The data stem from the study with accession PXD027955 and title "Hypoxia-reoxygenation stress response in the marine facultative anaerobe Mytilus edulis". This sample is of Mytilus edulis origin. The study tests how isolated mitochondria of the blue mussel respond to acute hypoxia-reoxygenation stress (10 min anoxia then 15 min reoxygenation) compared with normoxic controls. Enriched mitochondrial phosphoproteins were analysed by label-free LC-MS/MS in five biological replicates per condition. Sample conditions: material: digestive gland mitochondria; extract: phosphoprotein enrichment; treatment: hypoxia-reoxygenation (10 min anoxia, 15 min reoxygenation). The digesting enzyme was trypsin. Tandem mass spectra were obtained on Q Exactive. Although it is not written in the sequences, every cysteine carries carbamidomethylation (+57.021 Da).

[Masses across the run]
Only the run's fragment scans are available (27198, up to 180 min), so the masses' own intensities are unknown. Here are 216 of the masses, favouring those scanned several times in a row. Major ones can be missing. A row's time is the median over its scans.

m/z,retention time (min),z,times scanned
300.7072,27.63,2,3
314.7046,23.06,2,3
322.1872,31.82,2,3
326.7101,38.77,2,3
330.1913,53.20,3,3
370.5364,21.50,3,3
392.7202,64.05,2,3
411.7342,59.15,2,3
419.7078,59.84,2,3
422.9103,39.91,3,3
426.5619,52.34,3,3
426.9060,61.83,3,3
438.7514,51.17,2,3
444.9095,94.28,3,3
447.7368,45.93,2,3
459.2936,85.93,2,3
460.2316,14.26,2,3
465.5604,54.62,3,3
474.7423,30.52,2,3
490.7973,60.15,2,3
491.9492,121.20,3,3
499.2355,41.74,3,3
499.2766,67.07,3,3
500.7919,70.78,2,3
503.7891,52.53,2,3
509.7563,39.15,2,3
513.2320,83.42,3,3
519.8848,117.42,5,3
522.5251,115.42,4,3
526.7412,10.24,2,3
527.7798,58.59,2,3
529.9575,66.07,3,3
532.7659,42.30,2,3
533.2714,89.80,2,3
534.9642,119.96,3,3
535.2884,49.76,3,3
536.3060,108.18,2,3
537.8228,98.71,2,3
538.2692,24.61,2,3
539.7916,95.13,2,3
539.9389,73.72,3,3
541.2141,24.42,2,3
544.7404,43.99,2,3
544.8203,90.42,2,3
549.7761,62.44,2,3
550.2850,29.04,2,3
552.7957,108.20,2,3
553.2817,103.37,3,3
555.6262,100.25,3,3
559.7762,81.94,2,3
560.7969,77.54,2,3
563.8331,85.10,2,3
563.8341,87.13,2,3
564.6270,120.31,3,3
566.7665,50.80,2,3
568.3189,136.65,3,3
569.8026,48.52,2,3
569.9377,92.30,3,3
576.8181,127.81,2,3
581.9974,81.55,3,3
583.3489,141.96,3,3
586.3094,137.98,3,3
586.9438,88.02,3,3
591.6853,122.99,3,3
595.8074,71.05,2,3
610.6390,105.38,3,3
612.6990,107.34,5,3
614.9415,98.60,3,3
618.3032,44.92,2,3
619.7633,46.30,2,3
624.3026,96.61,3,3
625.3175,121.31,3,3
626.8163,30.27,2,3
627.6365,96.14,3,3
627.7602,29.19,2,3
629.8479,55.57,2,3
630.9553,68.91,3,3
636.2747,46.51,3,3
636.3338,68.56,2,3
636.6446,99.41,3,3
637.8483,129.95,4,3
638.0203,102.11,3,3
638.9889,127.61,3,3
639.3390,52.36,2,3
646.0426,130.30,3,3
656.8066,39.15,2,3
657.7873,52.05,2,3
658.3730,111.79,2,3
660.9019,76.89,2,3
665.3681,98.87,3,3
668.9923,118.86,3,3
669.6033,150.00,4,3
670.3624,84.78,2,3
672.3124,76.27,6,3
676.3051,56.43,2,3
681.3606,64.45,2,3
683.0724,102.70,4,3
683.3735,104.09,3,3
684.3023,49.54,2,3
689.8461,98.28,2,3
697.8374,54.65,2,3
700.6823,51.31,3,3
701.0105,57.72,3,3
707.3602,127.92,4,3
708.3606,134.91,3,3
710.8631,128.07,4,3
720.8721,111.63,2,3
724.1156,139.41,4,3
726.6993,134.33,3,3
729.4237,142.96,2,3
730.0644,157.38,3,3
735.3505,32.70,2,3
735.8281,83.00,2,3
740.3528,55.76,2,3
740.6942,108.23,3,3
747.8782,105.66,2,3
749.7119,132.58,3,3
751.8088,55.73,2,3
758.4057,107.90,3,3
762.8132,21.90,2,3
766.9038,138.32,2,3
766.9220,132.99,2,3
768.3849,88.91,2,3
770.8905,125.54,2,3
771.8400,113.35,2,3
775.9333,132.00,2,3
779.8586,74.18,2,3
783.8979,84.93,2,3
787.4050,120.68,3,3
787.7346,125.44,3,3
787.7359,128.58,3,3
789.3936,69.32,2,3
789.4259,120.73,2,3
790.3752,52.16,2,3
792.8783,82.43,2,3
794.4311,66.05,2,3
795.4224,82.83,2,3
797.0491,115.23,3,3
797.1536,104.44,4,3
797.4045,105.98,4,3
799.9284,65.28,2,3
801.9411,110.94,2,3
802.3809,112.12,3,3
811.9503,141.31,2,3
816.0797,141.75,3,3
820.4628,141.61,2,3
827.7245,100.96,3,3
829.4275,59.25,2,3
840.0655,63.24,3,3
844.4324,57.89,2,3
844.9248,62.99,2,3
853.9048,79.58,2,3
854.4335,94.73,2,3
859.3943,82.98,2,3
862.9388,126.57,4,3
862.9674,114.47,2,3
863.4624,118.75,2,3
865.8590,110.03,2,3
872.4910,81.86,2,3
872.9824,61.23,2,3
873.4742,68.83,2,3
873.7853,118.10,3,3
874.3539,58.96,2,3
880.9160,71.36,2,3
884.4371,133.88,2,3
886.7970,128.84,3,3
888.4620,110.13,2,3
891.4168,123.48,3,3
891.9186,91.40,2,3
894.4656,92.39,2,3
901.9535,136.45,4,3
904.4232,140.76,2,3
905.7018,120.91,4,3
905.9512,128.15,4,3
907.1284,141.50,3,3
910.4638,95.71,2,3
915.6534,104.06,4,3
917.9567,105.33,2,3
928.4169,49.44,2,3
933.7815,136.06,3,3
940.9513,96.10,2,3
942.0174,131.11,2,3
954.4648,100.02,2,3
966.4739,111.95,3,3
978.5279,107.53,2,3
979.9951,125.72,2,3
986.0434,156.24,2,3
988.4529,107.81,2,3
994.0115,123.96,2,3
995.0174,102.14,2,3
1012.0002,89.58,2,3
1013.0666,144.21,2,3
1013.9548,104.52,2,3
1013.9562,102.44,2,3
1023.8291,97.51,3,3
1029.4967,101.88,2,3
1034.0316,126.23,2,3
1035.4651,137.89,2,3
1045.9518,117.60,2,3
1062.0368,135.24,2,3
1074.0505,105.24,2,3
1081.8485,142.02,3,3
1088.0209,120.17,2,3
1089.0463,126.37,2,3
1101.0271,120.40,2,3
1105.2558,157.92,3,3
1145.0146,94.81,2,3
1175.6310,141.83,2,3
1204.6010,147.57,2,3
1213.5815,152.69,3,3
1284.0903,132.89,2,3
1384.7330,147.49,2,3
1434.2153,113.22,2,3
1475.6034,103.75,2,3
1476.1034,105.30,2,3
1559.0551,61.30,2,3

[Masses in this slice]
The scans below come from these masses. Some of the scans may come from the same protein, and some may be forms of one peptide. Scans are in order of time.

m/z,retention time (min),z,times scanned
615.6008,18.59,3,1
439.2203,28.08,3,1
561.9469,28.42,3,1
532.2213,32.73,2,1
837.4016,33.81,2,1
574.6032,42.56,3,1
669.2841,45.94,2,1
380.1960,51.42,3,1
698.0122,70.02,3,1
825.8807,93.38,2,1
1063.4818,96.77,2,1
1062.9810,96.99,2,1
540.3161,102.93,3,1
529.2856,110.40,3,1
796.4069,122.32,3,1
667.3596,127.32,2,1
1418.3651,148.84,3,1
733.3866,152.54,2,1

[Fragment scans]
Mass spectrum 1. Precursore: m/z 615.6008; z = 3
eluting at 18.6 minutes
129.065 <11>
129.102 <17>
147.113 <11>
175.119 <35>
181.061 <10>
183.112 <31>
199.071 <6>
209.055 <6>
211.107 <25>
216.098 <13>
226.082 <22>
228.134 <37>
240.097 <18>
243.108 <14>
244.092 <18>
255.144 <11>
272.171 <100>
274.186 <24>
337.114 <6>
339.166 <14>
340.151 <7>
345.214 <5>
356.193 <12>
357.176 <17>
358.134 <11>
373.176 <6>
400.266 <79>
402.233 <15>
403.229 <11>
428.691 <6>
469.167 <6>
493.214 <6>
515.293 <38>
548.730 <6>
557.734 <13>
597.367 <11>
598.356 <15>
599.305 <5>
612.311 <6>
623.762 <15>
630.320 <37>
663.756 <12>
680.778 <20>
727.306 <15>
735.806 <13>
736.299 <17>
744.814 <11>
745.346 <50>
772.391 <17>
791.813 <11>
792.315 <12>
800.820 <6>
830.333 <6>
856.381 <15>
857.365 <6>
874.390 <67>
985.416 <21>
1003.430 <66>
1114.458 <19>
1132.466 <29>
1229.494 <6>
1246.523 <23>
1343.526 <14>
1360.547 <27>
Marked peaks:
  175.119 y1
  272.171 y2
  400.266 y3
  515.293 y4
  630.320 y5
  745.346 y6
  373.176 y6(2+)
  874.390 y7
  1003.430 y8
  1132.466 y9
  1246.523 y10
  623.762 y10(2+)
  1360.547 y11
  680.778 y11(2+)
  744.814 y12(2+)
  228.134 b2
  357.176 b3
  255.144 y2-NH3
  612.311 y5-H2O
  856.381 y7-H2O
  857.365 y7-NH3
  428.691 y7-H2O(2+)
  985.416 y8-H2O
  493.214 y8-H2O(2+)
  1114.458 y9-H2O
  557.734 y9-H2O(2+)
  1229.494 y10-NH3
  1343.526 y11-NH3
  735.806 y12-H2O(2+)
  736.299 y12-NH3(2+)
  800.820 y13-NH3(2+)
  211.107 b2-NH3
  339.166 b3-H2O
  340.151 b3-NH3
  216.098 int(NE-CO)
  226.082 int(NE-H2O)
  243.108 int(QN)
  244.092 int(NE)
  358.134 int(NNE)
Peptide: LNEQNNEEEDDDKPR
Conf.: 0.99
Source protein: cAMP-dependent protein kinase type II regulatory subunit (MEDL_45752, A0A8S3THE1)

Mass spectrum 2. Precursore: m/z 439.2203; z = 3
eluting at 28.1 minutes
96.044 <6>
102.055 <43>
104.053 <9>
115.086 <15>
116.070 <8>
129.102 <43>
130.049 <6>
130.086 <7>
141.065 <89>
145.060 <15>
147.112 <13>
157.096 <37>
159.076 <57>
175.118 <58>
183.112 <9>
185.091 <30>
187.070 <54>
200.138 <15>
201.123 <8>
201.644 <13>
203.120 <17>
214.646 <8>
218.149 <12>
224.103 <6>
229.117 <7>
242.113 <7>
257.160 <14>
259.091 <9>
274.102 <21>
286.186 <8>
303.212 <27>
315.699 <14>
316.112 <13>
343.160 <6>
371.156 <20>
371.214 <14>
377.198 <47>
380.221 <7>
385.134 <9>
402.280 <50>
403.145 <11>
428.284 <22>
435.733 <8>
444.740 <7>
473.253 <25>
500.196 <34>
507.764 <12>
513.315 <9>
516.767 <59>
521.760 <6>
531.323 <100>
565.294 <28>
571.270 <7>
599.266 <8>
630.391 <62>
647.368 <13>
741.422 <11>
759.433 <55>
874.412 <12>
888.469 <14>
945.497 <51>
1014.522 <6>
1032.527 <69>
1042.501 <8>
Marked peaks:
  175.118 y1
  303.212 y2
  402.280 y3
  201.644 y3(2+)
  531.323 y4
  630.391 y5
  315.699 y5(2+)
  759.433 y6
  380.221 y6(2+)
  888.469 y7
  444.740 y7(2+)
  945.497 y8
  473.253 y8(2+)
  1032.527 y9
  516.767 y9(2+)
  565.294 y10(2+)
  377.198 y10(3+)
  187.070 b2
  371.156 b4
  571.270 b11(2+)
  286.186 y2-NH3
  513.315 y4-H2O
  257.160 y4-H2O(2+)
  741.422 y6-H2O
  371.214 y6-H2O(2+)
  435.733 y7-H2O(2+)
  1014.522 y9-H2O
  507.764 y9-H2O(2+)
  159.076 a2
  343.160 a4
  145.060 int(SG)
  157.096 int(PS-CO)
  185.091 int(PS)
  201.123 int(EV-CO)
  224.103 int(PSG-H2O)
  229.117 int(EV)
  242.113 int(PSG)
  259.091 int(EE)
  274.102 int(SGE)
  316.112 int(GEE)
  403.145 int(SGEE)
  500.196 int(PSGEE)
  599.266 int(PSGEEV)
  102.055 imm(E)
Peptide: ADPSGEEVEVKR
Conf.: 0.99
Source protein: cAMP-dependent protein kinase type II regulatory subunit (MEDL_45752, A0A8S3THE1)

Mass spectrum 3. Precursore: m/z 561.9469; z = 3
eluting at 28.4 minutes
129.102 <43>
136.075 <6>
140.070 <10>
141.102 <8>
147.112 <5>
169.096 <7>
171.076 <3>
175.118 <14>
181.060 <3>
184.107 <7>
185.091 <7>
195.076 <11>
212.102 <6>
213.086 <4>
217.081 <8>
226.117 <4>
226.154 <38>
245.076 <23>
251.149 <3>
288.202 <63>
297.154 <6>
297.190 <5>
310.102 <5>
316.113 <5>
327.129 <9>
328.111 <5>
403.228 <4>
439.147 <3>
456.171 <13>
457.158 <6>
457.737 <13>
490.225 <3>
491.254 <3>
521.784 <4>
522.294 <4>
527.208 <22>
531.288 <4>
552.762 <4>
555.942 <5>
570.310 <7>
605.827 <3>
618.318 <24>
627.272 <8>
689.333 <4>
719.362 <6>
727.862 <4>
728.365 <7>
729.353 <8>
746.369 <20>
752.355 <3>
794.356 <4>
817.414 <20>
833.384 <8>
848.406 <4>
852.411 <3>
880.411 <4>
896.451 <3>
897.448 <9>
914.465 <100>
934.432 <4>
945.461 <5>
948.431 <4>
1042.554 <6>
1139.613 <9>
Marked peaks:
  175.118 y1
  288.202 y2
  403.228 y3
  531.288 y4
  618.318 y5
  817.414 y7
  914.465 y8
  457.737 y8(2+)
  1042.554 y9
  521.784 y9(2+)
  1139.613 y10
  570.310 y10(2+)
  605.827 y11(2+)
  727.862 y13(2+)
  728.365 y6-H2O
  729.353 y6-NH3
  896.451 y8-H2O
  212.102 b2-H2O
  213.086 b2-NH3
  327.129 b3-H2O
  328.111 b3-NH3
  456.171 b4-H2O
  457.158 b4-NH3
  527.208 b5-H2O
  752.355 b7-H2O
  555.942 precursor-H2O(3+)
  141.102 int(AP-CO)
  169.096 int(AP)
  217.081 int(TD)
  226.154 int(PK)
  245.076 int(DE)
  297.154 int(PAQ)
  297.190 int(APK)
  316.113 int(DEA)
  627.272 int(PAQSQD)
Peptide: QTDEAPKPAQSQDLR
Conf.: 0.99
Source protein: DYNC1I (MEDL_37936, A0A8S3T6Y6)

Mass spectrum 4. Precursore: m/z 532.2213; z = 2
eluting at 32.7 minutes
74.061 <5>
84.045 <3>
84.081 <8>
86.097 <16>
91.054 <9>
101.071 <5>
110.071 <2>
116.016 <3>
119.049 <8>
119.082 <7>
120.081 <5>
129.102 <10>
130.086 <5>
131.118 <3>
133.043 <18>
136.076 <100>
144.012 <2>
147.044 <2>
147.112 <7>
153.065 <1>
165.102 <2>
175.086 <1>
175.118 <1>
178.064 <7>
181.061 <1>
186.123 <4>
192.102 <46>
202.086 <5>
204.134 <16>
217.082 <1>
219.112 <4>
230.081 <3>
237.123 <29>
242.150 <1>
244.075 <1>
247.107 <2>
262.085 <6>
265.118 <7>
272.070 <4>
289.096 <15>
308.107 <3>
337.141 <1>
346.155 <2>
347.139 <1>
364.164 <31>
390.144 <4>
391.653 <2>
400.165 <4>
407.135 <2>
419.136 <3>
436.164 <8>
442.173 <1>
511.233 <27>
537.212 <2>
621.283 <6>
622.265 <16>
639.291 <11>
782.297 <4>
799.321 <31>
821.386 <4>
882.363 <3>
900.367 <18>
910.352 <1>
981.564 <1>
Marked peaks:
  147.112 y1
  204.134 y2
  364.164 y3
  511.233 y4
  639.291 y5
  799.321 y6
  400.165 y6(2+)
  900.367 y7
  265.118 b2
  129.102 y1-H2O
  130.086 y1-NH3
  186.123 y2-H2O
  346.155 y3-H2O
  347.139 y3-NH3
  622.265 y5-NH3
  782.297 y6-NH3
  391.653 y6-NH3(2+)
  882.363 y7-H2O
  442.173 y7-NH3(2+)
  247.107 b2-H2O
  407.135 b3-H2O
  237.123 a2
  244.075 int(TC-H2O)
  262.085 int(TC)
  289.096 int(CQ)
  308.107 int(FC)
  390.144 int(TCQ)
  436.164 int(CQF)
  537.212 int(TCQF)
  74.061 imm(T)
  84.045 imm(Q-NH3)
  84.081 imm(K-NH3)
  101.071 imm(Q)
  120.081 imm(F)
  133.043 imm(C(cam))
  136.076 imm(Y)
Peptide: YTCQFCGK
Conf.: 0.99
Source protein: RP-L37Ae (MEDL_45398, A0A8S3TN05)

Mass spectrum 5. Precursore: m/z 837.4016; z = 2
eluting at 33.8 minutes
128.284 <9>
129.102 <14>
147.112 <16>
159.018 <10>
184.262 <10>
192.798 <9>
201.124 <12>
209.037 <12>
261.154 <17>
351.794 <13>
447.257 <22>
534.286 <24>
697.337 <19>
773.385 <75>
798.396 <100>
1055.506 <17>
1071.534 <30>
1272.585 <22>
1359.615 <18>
Marked peaks:
  147.112 y1
  261.154 y2
  447.257 y4
  534.286 y5
  798.396 y7
  1071.534 y10
  1272.585 y12
  1359.615 y13
  201.124 b2
  129.102 y1-H2O
Peptide: ISNSSNSSVTYSSVNK
Conf.: 0.99
Source protein: Uncharacterized protein (MEDL_67375, A0A8S3VPT3)

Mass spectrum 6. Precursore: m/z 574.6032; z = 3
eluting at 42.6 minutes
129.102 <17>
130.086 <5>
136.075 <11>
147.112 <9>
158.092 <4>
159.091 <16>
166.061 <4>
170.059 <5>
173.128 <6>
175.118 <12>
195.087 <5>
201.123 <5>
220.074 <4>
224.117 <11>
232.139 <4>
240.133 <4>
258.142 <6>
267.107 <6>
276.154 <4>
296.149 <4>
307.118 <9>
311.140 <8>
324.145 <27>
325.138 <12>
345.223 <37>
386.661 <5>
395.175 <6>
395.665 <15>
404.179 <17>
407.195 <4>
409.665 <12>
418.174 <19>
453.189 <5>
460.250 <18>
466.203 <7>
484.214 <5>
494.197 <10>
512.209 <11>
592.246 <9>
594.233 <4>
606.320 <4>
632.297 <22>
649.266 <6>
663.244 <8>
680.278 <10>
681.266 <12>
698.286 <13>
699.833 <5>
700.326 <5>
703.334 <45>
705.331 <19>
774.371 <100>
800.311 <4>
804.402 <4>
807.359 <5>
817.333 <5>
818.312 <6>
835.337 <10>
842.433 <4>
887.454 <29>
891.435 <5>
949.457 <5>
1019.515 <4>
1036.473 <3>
Marked peaks:
  175.118 y1
  232.139 y2
  345.223 y3
  460.250 y4
  632.297 y6
  703.334 y7
  774.371 y8
  887.454 y9
  699.833 y14(2+)
  324.145 b2
  453.189 b3
  698.286 b6
  835.337 b7
  418.174 b7(2+)
  158.092 y1-NH3
  680.278 b6-H2O
  817.333 b7-H2O
  296.149 a2
  267.107 int(HE)
  159.091 imm(W)
Peptide: WHETGSHIAAGDDIGR
Conf.: 0.99
Source protein: DYNC1I (MEDL_37936, A0A8S3T6Y6)

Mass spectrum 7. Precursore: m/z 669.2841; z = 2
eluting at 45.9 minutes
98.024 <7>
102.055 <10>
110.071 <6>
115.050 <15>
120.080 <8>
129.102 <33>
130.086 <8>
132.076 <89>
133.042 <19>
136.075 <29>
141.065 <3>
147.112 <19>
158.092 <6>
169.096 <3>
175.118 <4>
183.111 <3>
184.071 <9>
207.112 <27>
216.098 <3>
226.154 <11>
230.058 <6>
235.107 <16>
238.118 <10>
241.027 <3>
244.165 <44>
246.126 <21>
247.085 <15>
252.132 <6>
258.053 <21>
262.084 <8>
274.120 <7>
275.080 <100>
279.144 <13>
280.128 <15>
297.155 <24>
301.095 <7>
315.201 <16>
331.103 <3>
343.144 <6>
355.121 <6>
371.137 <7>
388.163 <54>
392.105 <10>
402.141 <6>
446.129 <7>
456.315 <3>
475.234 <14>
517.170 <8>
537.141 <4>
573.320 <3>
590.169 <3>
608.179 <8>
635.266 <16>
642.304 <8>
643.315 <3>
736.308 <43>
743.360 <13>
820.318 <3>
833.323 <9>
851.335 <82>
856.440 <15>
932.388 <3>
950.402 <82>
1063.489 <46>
Marked peaks:
  147.112 y1
  244.165 y2
  315.201 y3
  475.234 y4
  635.266 y5
  736.308 y6
  851.335 y7
  950.402 y8
  1063.489 y9
  275.080 b2
  388.163 b3
  129.102 y1-H2O
  130.086 y1-NH3
  226.154 y2-H2O
  833.323 y7-H2O
  932.388 y8-H2O
  258.053 b2-NH3
  371.137 b3-NH3
  247.085 a2
  169.096 int(AP)
  246.126 int(CL-CO)
  262.084 int(TC)
  274.120 int(CL)
  392.105 int(CCA)
  537.141 int(DTCC)
  133.042 imm(C(cam))
Peptide: NCLVDTCCAPK
Conf.: 0.99
Source protein: SLC30A1 (MEDL_69362, A0A8S3VLJ6)

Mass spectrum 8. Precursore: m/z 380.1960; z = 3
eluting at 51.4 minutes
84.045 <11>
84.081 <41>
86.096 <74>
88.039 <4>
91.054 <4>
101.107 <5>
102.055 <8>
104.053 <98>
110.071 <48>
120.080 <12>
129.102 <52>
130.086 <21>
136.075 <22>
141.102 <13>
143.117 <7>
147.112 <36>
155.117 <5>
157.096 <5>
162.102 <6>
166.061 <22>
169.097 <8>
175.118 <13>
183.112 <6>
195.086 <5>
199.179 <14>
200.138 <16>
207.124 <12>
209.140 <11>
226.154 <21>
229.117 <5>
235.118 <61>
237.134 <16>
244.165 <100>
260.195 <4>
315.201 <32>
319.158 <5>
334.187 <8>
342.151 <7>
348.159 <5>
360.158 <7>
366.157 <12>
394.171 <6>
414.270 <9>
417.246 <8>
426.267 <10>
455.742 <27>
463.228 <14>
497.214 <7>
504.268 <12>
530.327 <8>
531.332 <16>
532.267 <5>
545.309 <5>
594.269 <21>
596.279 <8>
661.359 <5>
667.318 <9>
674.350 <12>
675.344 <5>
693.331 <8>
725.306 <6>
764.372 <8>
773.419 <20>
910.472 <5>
Marked peaks:
  147.112 y1
  244.165 y2
  315.201 y3
  414.270 y4
  545.309 y5
  674.350 y6
  773.419 y7
  910.472 y8
  455.742 y8(2+)
  504.268 y9(2+)
  366.157 b3
  594.269 b5
  725.306 b6
  129.102 y1-H2O
  130.086 y1-NH3
  226.154 y2-H2O
  141.102 int(AP-CO)
  169.097 int(AP)
  207.124 int(PH-CO)
  209.140 int(HV-CO)
  229.117 int(VE)
  235.118 int(PH)
  237.134 int(HV)
  334.187 int(PHV)
  360.158 int(VEM)
  463.228 int(PHVE)
  497.214 int(HVEM)
  693.331 int(PHVEMV)
  84.045 imm(E-H2O)
  84.081 imm(K-NH3)
  101.107 imm(K)
  102.055 imm(E)
  104.053 imm(M)
  110.071 imm(H)
Peptide: MPHVEMVAPK
Conf.: 0.99
Source protein: DYNC1I (MEDL_37936, A0A8S3T6Y6)

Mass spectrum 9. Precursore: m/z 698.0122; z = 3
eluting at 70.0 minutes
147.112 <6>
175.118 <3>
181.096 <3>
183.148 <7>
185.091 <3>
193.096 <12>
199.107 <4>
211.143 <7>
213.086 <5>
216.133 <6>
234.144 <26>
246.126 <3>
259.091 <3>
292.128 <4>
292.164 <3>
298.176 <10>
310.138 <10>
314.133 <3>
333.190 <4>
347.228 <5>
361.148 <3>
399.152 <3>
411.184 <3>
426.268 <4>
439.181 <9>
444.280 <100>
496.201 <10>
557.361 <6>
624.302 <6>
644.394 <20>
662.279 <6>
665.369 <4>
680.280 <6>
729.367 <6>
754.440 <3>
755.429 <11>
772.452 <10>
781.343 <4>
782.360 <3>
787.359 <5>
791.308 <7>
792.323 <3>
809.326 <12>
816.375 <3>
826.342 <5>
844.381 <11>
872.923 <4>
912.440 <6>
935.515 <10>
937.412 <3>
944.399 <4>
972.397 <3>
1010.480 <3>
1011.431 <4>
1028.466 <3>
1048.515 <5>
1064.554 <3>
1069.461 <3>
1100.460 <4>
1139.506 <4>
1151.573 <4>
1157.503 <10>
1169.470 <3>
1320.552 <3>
Marked peaks:
  147.112 y1
  234.144 y2
  347.228 y3
  444.280 y4
  557.361 y5
  644.394 y6
  772.452 y7
  935.515 y8
  1064.554 y9
  787.359 b7
  844.381 b8
  1028.466 b10
  1157.503 b11
  216.133 y2-H2O
  426.268 y4-H2O
  754.440 y7-H2O
  755.429 y7-NH3
  1011.431 b10-NH3
  1139.506 b11-H2O
  193.096 a2
  183.148 int(IP-CO)
  185.091 int(PS)
  211.143 int(IP)
  213.086 int(PD)
  292.128 int(YQ)
  292.164 int(YK)
  298.176 int(SIP)
  310.138 int(PPD)
  314.133 int(PSE)
  399.152 int(PDEG)
  439.181 int(PPDE)
  496.201 int(PPDEG)
Peptide: GYKPPDEGPSEYQSIPLSK
Conf.: 0.99
Source protein: COP9 signalosome complex subunit 5 (MEDL_62249, A0A8S3V759)

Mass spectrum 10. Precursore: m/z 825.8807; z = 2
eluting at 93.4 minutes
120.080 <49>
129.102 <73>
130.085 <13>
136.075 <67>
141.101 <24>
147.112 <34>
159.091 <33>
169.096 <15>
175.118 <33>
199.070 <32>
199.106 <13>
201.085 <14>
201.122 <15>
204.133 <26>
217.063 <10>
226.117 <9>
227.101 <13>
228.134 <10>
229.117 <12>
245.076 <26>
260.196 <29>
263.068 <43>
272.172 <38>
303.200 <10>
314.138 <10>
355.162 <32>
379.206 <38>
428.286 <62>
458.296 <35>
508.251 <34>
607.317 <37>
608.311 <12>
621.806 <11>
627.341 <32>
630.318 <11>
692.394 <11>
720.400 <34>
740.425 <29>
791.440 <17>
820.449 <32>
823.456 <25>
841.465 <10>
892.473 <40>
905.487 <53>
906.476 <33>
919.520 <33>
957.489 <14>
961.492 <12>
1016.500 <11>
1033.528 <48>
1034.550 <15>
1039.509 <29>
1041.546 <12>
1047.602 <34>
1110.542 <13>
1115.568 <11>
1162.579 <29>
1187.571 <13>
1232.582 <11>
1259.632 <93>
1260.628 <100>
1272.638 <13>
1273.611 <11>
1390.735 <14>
Marked peaks: no assignments
Peptide: no peptide assigned

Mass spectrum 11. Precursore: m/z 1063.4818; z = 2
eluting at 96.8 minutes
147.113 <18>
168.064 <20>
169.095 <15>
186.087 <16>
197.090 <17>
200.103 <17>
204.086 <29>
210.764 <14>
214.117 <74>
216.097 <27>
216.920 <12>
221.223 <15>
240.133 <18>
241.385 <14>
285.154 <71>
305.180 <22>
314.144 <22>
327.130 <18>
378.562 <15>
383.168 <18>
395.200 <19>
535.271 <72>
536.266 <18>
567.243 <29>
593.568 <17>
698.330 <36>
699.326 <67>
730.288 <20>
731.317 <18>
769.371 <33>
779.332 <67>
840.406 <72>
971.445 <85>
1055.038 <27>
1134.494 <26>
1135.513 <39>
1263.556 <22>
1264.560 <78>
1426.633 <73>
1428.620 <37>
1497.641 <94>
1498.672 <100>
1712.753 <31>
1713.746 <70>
Marked peaks:
  147.113 y1
  305.180 y3
  535.271 y5
  698.330 y6
  769.371 y7
  840.406 y8
  971.445 y9
  1134.494 y10
  1263.556 y11
  1426.633 y12
  1497.641 y13
  1712.753 y15
  214.117 b2
  285.154 b3
  197.090 b2-NH3
  395.200 b4-H2O
  186.087 int(NA)
  200.103 int(AQ)
  216.097 int(QS)
  314.144 int(NAQ)
  1264.560 y11 isotope
  1713.746 y15 isotope
Peptide: VNAQSQAYEYMAAYTESAK with an M+1 precursor
Conf.: 0.98
Source protein: COP9 signalosome complex subunit 5 (MEDL_62249, A0A8S3V759)

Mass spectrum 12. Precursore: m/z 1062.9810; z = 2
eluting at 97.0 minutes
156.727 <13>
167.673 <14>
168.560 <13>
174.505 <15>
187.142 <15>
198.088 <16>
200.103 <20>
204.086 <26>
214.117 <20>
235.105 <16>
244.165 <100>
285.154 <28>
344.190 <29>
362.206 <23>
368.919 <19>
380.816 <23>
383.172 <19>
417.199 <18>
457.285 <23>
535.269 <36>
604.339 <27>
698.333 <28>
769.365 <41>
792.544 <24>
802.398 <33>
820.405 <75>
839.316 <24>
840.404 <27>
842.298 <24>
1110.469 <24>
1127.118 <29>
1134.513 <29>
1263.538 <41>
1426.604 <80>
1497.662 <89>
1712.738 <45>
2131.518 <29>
Marked peaks:
  535.269 y5
  698.333 y6
  769.365 y7
  840.404 y8
  1134.513 y10
  1263.538 y11
  1426.604 y12
  1497.662 y13
  1712.738 y15
  214.117 b2
  285.154 b3
  417.199 y4-NH3
  200.103 int(AQ)
  235.105 int(AY)
Peptide: VNAQSQAYEYMAAYTESAK
Conf.: 0.99
Source protein: COP9 signalosome complex subunit 5 (MEDL_62249, A0A8S3V759)

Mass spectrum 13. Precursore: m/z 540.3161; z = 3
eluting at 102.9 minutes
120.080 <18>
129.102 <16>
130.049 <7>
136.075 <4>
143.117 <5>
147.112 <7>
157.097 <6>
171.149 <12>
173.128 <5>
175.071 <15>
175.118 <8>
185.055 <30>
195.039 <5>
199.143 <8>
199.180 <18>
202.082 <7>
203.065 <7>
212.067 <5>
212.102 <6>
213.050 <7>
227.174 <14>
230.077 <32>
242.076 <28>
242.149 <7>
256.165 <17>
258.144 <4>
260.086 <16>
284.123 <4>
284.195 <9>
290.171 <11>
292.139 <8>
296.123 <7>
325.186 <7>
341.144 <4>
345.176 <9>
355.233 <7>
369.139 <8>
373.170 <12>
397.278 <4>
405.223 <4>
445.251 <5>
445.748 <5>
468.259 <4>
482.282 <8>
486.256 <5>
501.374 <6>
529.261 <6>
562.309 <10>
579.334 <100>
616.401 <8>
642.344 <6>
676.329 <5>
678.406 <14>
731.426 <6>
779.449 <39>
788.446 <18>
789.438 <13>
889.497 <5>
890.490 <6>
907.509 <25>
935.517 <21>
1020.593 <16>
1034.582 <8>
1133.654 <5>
Marked peaks:
  175.118 y1
  482.282 y4
  579.334 y5
  290.171 y5(2+)
  678.406 y6
  779.449 y7
  907.509 y8
  1020.593 y9
  203.065 b2
  260.086 b3
  373.170 b4
  486.256 b5
  562.309 y5-NH3
  889.497 y8-H2O
  445.251 y8-H2O(2+)
  445.748 y8-NH3(2+)
  185.055 b2-H2O
  242.076 b3-H2O
  175.071 a2
  345.176 a4
  199.180 int(LI-CO)
  227.174 int(LI)
  242.149 int(LQ)
  258.144 int(SGL)
  284.195 int(GLI)
  292.139 int(PGH)
  355.233 int(LLQ)
  397.278 int(GLIL)
  405.223 int(PGHI)
Peptide: DSGLILLQTVPGHIR
Conf.: 0.99
Source protein: SLC30A1 (MEDL_69362, A0A8S3VLJ6)

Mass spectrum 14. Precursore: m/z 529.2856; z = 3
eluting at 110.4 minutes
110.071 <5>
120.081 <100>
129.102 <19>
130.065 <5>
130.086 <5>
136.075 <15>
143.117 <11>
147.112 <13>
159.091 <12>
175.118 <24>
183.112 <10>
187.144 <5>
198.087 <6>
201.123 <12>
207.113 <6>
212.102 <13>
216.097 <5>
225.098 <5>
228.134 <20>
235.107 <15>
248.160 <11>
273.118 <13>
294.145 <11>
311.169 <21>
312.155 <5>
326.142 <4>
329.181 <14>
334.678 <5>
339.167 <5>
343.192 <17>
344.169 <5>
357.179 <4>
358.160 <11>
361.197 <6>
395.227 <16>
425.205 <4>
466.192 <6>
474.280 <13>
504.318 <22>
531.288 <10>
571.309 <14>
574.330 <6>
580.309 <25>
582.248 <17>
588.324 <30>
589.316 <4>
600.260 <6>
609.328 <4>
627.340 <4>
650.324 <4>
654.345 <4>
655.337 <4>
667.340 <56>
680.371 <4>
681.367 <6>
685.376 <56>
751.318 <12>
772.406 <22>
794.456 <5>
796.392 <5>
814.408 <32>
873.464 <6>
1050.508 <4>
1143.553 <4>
Marked peaks:
  147.112 y1
  248.160 y2
  395.227 y3
  580.309 y5
  667.340 y6
  814.408 y7
  1143.553 y10
  228.134 b2
  329.181 b3
  129.102 y1-H2O
  130.086 y1-NH3
  796.392 y7-H2O
  311.169 b3-H2O
  312.155 b3-NH3
  654.345 b6-H2O
  198.087 int(NT-H2O)
  207.113 int(FS-CO)
  216.097 int(NT)
  235.107 int(FS)
  273.118 int(SGQ)
  120.081 imm(F)
Peptide: LNTITEVFSGQFTK with an M+1 precursor
Conf.: 0.90
Source protein: Uncharacterized protein (MEDL_56287, A0A8S3UL63)

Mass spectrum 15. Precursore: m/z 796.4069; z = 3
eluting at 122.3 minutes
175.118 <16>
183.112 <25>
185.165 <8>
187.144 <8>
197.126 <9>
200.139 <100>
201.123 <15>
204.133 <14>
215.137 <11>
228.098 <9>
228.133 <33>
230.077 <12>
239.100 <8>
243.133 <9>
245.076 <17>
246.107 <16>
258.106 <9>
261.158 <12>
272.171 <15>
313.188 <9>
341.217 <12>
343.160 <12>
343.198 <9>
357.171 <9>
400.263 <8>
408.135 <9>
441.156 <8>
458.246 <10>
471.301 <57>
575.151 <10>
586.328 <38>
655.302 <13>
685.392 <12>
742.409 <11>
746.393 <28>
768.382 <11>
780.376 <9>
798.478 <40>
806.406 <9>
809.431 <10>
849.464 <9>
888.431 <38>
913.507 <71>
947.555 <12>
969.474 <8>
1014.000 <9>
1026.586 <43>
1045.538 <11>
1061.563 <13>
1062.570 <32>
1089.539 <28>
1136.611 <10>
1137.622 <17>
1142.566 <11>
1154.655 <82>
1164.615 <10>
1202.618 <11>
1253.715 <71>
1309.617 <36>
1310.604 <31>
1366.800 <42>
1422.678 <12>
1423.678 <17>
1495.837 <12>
Marked peaks:
  175.118 y1
  272.171 y2
  400.263 y3
  471.301 y4
  586.328 y5
  685.392 y6
  343.198 y6(2+)
  798.478 y7
  913.507 y8
  1026.586 y9
  1154.655 y10
  1253.715 y11
  1366.800 y12
  228.133 b2
  343.160 b3
  1137.622 y10-NH3
  200.139 a2
  245.076 int(DE)
  258.106 int(EQ)
  341.217 int(QLV)
  408.135 int(DEY)
Peptide: NIDEYEEQLVQLDLVDAKPR
Conf.: 0.99
Source protein: cAMP-dependent protein kinase type II regulatory subunit (MEDL_45752, A0A8S3THE1)

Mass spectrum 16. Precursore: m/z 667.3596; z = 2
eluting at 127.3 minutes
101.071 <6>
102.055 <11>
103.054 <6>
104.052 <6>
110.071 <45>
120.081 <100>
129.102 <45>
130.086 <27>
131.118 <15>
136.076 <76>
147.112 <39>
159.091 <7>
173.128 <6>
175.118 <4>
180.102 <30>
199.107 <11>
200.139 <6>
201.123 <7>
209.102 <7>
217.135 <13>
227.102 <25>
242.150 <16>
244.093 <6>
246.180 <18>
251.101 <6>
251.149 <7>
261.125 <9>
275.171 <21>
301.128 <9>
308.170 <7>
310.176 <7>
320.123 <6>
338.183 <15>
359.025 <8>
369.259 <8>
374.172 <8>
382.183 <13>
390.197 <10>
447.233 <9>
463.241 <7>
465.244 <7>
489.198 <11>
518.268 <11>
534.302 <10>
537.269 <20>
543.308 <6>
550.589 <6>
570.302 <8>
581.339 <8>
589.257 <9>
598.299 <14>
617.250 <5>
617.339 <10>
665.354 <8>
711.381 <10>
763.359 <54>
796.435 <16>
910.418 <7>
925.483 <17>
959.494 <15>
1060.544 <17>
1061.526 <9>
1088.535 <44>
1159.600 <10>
Marked peaks: no assignments
Peptide: no confident match
A peptide near this m/z would explain some peaks: IM[Oxidation]LSHLVDYFPEFDGAK, charge 3, m/z 666.66; its peaks: y1 147.112, b2 261.125, y3 275.171, y4 390.197, y5 537.269, b5 598.299, b6 711.381, y7 763.359, b8 925.483

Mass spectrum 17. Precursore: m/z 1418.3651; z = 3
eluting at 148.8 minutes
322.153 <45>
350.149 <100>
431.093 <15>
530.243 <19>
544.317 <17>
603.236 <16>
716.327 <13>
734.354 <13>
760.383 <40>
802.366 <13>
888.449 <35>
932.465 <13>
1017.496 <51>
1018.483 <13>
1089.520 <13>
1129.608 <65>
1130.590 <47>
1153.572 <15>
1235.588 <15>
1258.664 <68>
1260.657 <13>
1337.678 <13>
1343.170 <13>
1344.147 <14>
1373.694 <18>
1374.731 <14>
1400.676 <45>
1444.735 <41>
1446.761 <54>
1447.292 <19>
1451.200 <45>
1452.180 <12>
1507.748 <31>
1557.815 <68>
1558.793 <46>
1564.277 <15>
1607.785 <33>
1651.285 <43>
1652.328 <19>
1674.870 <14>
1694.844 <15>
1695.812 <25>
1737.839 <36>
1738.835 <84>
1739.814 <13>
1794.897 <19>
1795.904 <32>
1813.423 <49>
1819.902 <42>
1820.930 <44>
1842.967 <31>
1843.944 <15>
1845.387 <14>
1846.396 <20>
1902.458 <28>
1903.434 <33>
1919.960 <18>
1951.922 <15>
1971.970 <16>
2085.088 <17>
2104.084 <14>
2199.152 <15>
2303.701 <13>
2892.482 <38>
Marked peaks:
  544.317 y5
  760.383 y7
  888.449 y8
  1017.496 y9
  1130.590 y10
  1258.664 y11
  1373.694 y12
  1444.735 y13
  1557.815 y14
  1819.902 y16
  2104.084 y19
  1153.572 y21(2+)
  1343.170 y24(2+)
  1400.676 y25(2+)
  1451.200 y26(2+)
  1507.748 y27(2+)
  1564.277 y28(2+)
  1607.785 y29(2+)
  1651.285 y30(2+)
  1694.844 y31(2+)
  1794.897 y33(2+)
  1845.387 y34(2+)
  1902.458 y35(2+)
  1951.922 y36(2+)
  350.149 b2
  1737.839 b31-H2O(2+)
  1846.396 b33-NH3(2+)
  322.153 a2
Peptide: YWVNTLSSSSLLTN[Deamidated]SEYTTGQVFDLADKLEQSEAQLGR with an M+1 precursor
Conf.: 0.85
Close rivals: YWVNTLSSSSLLTNSEYTTGQ[Deamidated]VFDLADKLEQSEAQLGR with an M+1 precursor, probability 0.05
Source protein: COP9 signalosome complex subunit 5 (MEDL_62249, A0A8S3V759)

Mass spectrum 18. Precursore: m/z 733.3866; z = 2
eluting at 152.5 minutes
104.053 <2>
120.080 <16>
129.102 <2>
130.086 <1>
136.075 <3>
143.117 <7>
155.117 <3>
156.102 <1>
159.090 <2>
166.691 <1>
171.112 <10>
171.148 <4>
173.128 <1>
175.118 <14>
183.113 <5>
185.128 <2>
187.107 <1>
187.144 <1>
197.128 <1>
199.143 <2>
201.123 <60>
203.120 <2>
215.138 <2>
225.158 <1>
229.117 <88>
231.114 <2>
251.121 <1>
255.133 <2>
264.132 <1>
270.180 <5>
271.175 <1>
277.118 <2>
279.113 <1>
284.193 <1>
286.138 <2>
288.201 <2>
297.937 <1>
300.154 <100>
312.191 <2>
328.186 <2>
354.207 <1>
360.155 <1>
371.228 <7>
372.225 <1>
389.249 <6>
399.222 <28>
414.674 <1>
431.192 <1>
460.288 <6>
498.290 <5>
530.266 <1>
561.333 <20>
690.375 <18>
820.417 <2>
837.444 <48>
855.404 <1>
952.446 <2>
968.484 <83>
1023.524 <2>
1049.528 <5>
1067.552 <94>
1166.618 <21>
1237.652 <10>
Marked peaks: no assignments
Peptide: not identified

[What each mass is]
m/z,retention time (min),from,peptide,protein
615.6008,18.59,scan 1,LNEQNNEEEDDDKPR,cAMP-dependent protein kinase type II regulatory subunit (A0A8S3THE1)
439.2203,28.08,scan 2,ADPSGEEVEVKR,cAMP-dependent protein kinase type II regulatory subunit (A0A8S3THE1)
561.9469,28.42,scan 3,QTDEAPKPAQSQDLR,DYNC1I (A0A8S3T6Y6)
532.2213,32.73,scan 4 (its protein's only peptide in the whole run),YTCQFCGK,RP-L37Ae (A0A8S3TN05) (rests on one peptide)
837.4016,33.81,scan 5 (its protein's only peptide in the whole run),ISNSSNSSVTYSSVNK,Uncharacterized protein (A0A8S3VPT3) (rests on one peptide)
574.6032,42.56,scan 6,WHETGSHIAAGDDIGR,DYNC1I (A0A8S3T6Y6)
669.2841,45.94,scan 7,NCLVDTCCAPK,SLC30A1 (A0A8S3VLJ6)
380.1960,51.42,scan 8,MPHVEMVAPK,DYNC1I (A0A8S3T6Y6)
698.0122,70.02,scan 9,GYKPPDEGPSEYQSIPLSK,COP9 signalosome complex subunit 5 (A0A8S3V759)
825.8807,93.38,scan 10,unassigned,-
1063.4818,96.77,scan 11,VNAQSQAYEYMAAYTESAK with an M+1 precursor,COP9 signalosome complex subunit 5 (A0A8S3V759)
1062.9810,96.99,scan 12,VNAQSQAYEYMAAYTESAK,COP9 signalosome complex subunit 5 (A0A8S3V759)
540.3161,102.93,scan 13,DSGLILLQTVPGHIR,SLC30A1 (A0A8S3VLJ6)
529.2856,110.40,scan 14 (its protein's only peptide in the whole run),LNTITEVFSGQFTK with an M+1 precursor,Uncharacterized protein (A0A8S3UL63) (rests on one peptide)
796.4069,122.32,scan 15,NIDEYEEQLVQLDLVDAKPR,cAMP-dependent protein kinase type II regulatory subunit (A0A8S3THE1)
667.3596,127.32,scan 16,unassigned,-
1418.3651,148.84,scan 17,YWVNTLSSSSLLTN[Deamidated]SEYTTGQVFDLADKLEQSEAQLGR with an M+1 precursor,COP9 signalosome complex subunit 5 (A0A8S3V759)
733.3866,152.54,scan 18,unassigned,-

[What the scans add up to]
- Scans 1, 2 and 15: 3 peptides of cAMP-dependent protein kinase type II regulatory subunit (MEDL_45752, A0A8S3THE1). These scans cover residues 39-53, 290-301 and 353-372 of its 372 residues.
- Scans 3, 6 and 8: 3 peptides of DYNC1I (MEDL_37936, A0A8S3T6Y6). These scans cover residues 33-47, 203-212 and 607-622 of its 672 residues.
- Scans 7 and 13: 2 peptides of SLC30A1 (MEDL_69362, A0A8S3VLJ6). These scans cover residues 265-279 and 372-382 of its 417 residues.
- Scans 9, 11, 12 and 17: 3 peptides of COP9 signalosome complex subunit 5 (MEDL_62249, A0A8S3V759). These scans cover residues 104-122, 189-207 and 242-279 of its 332 residues.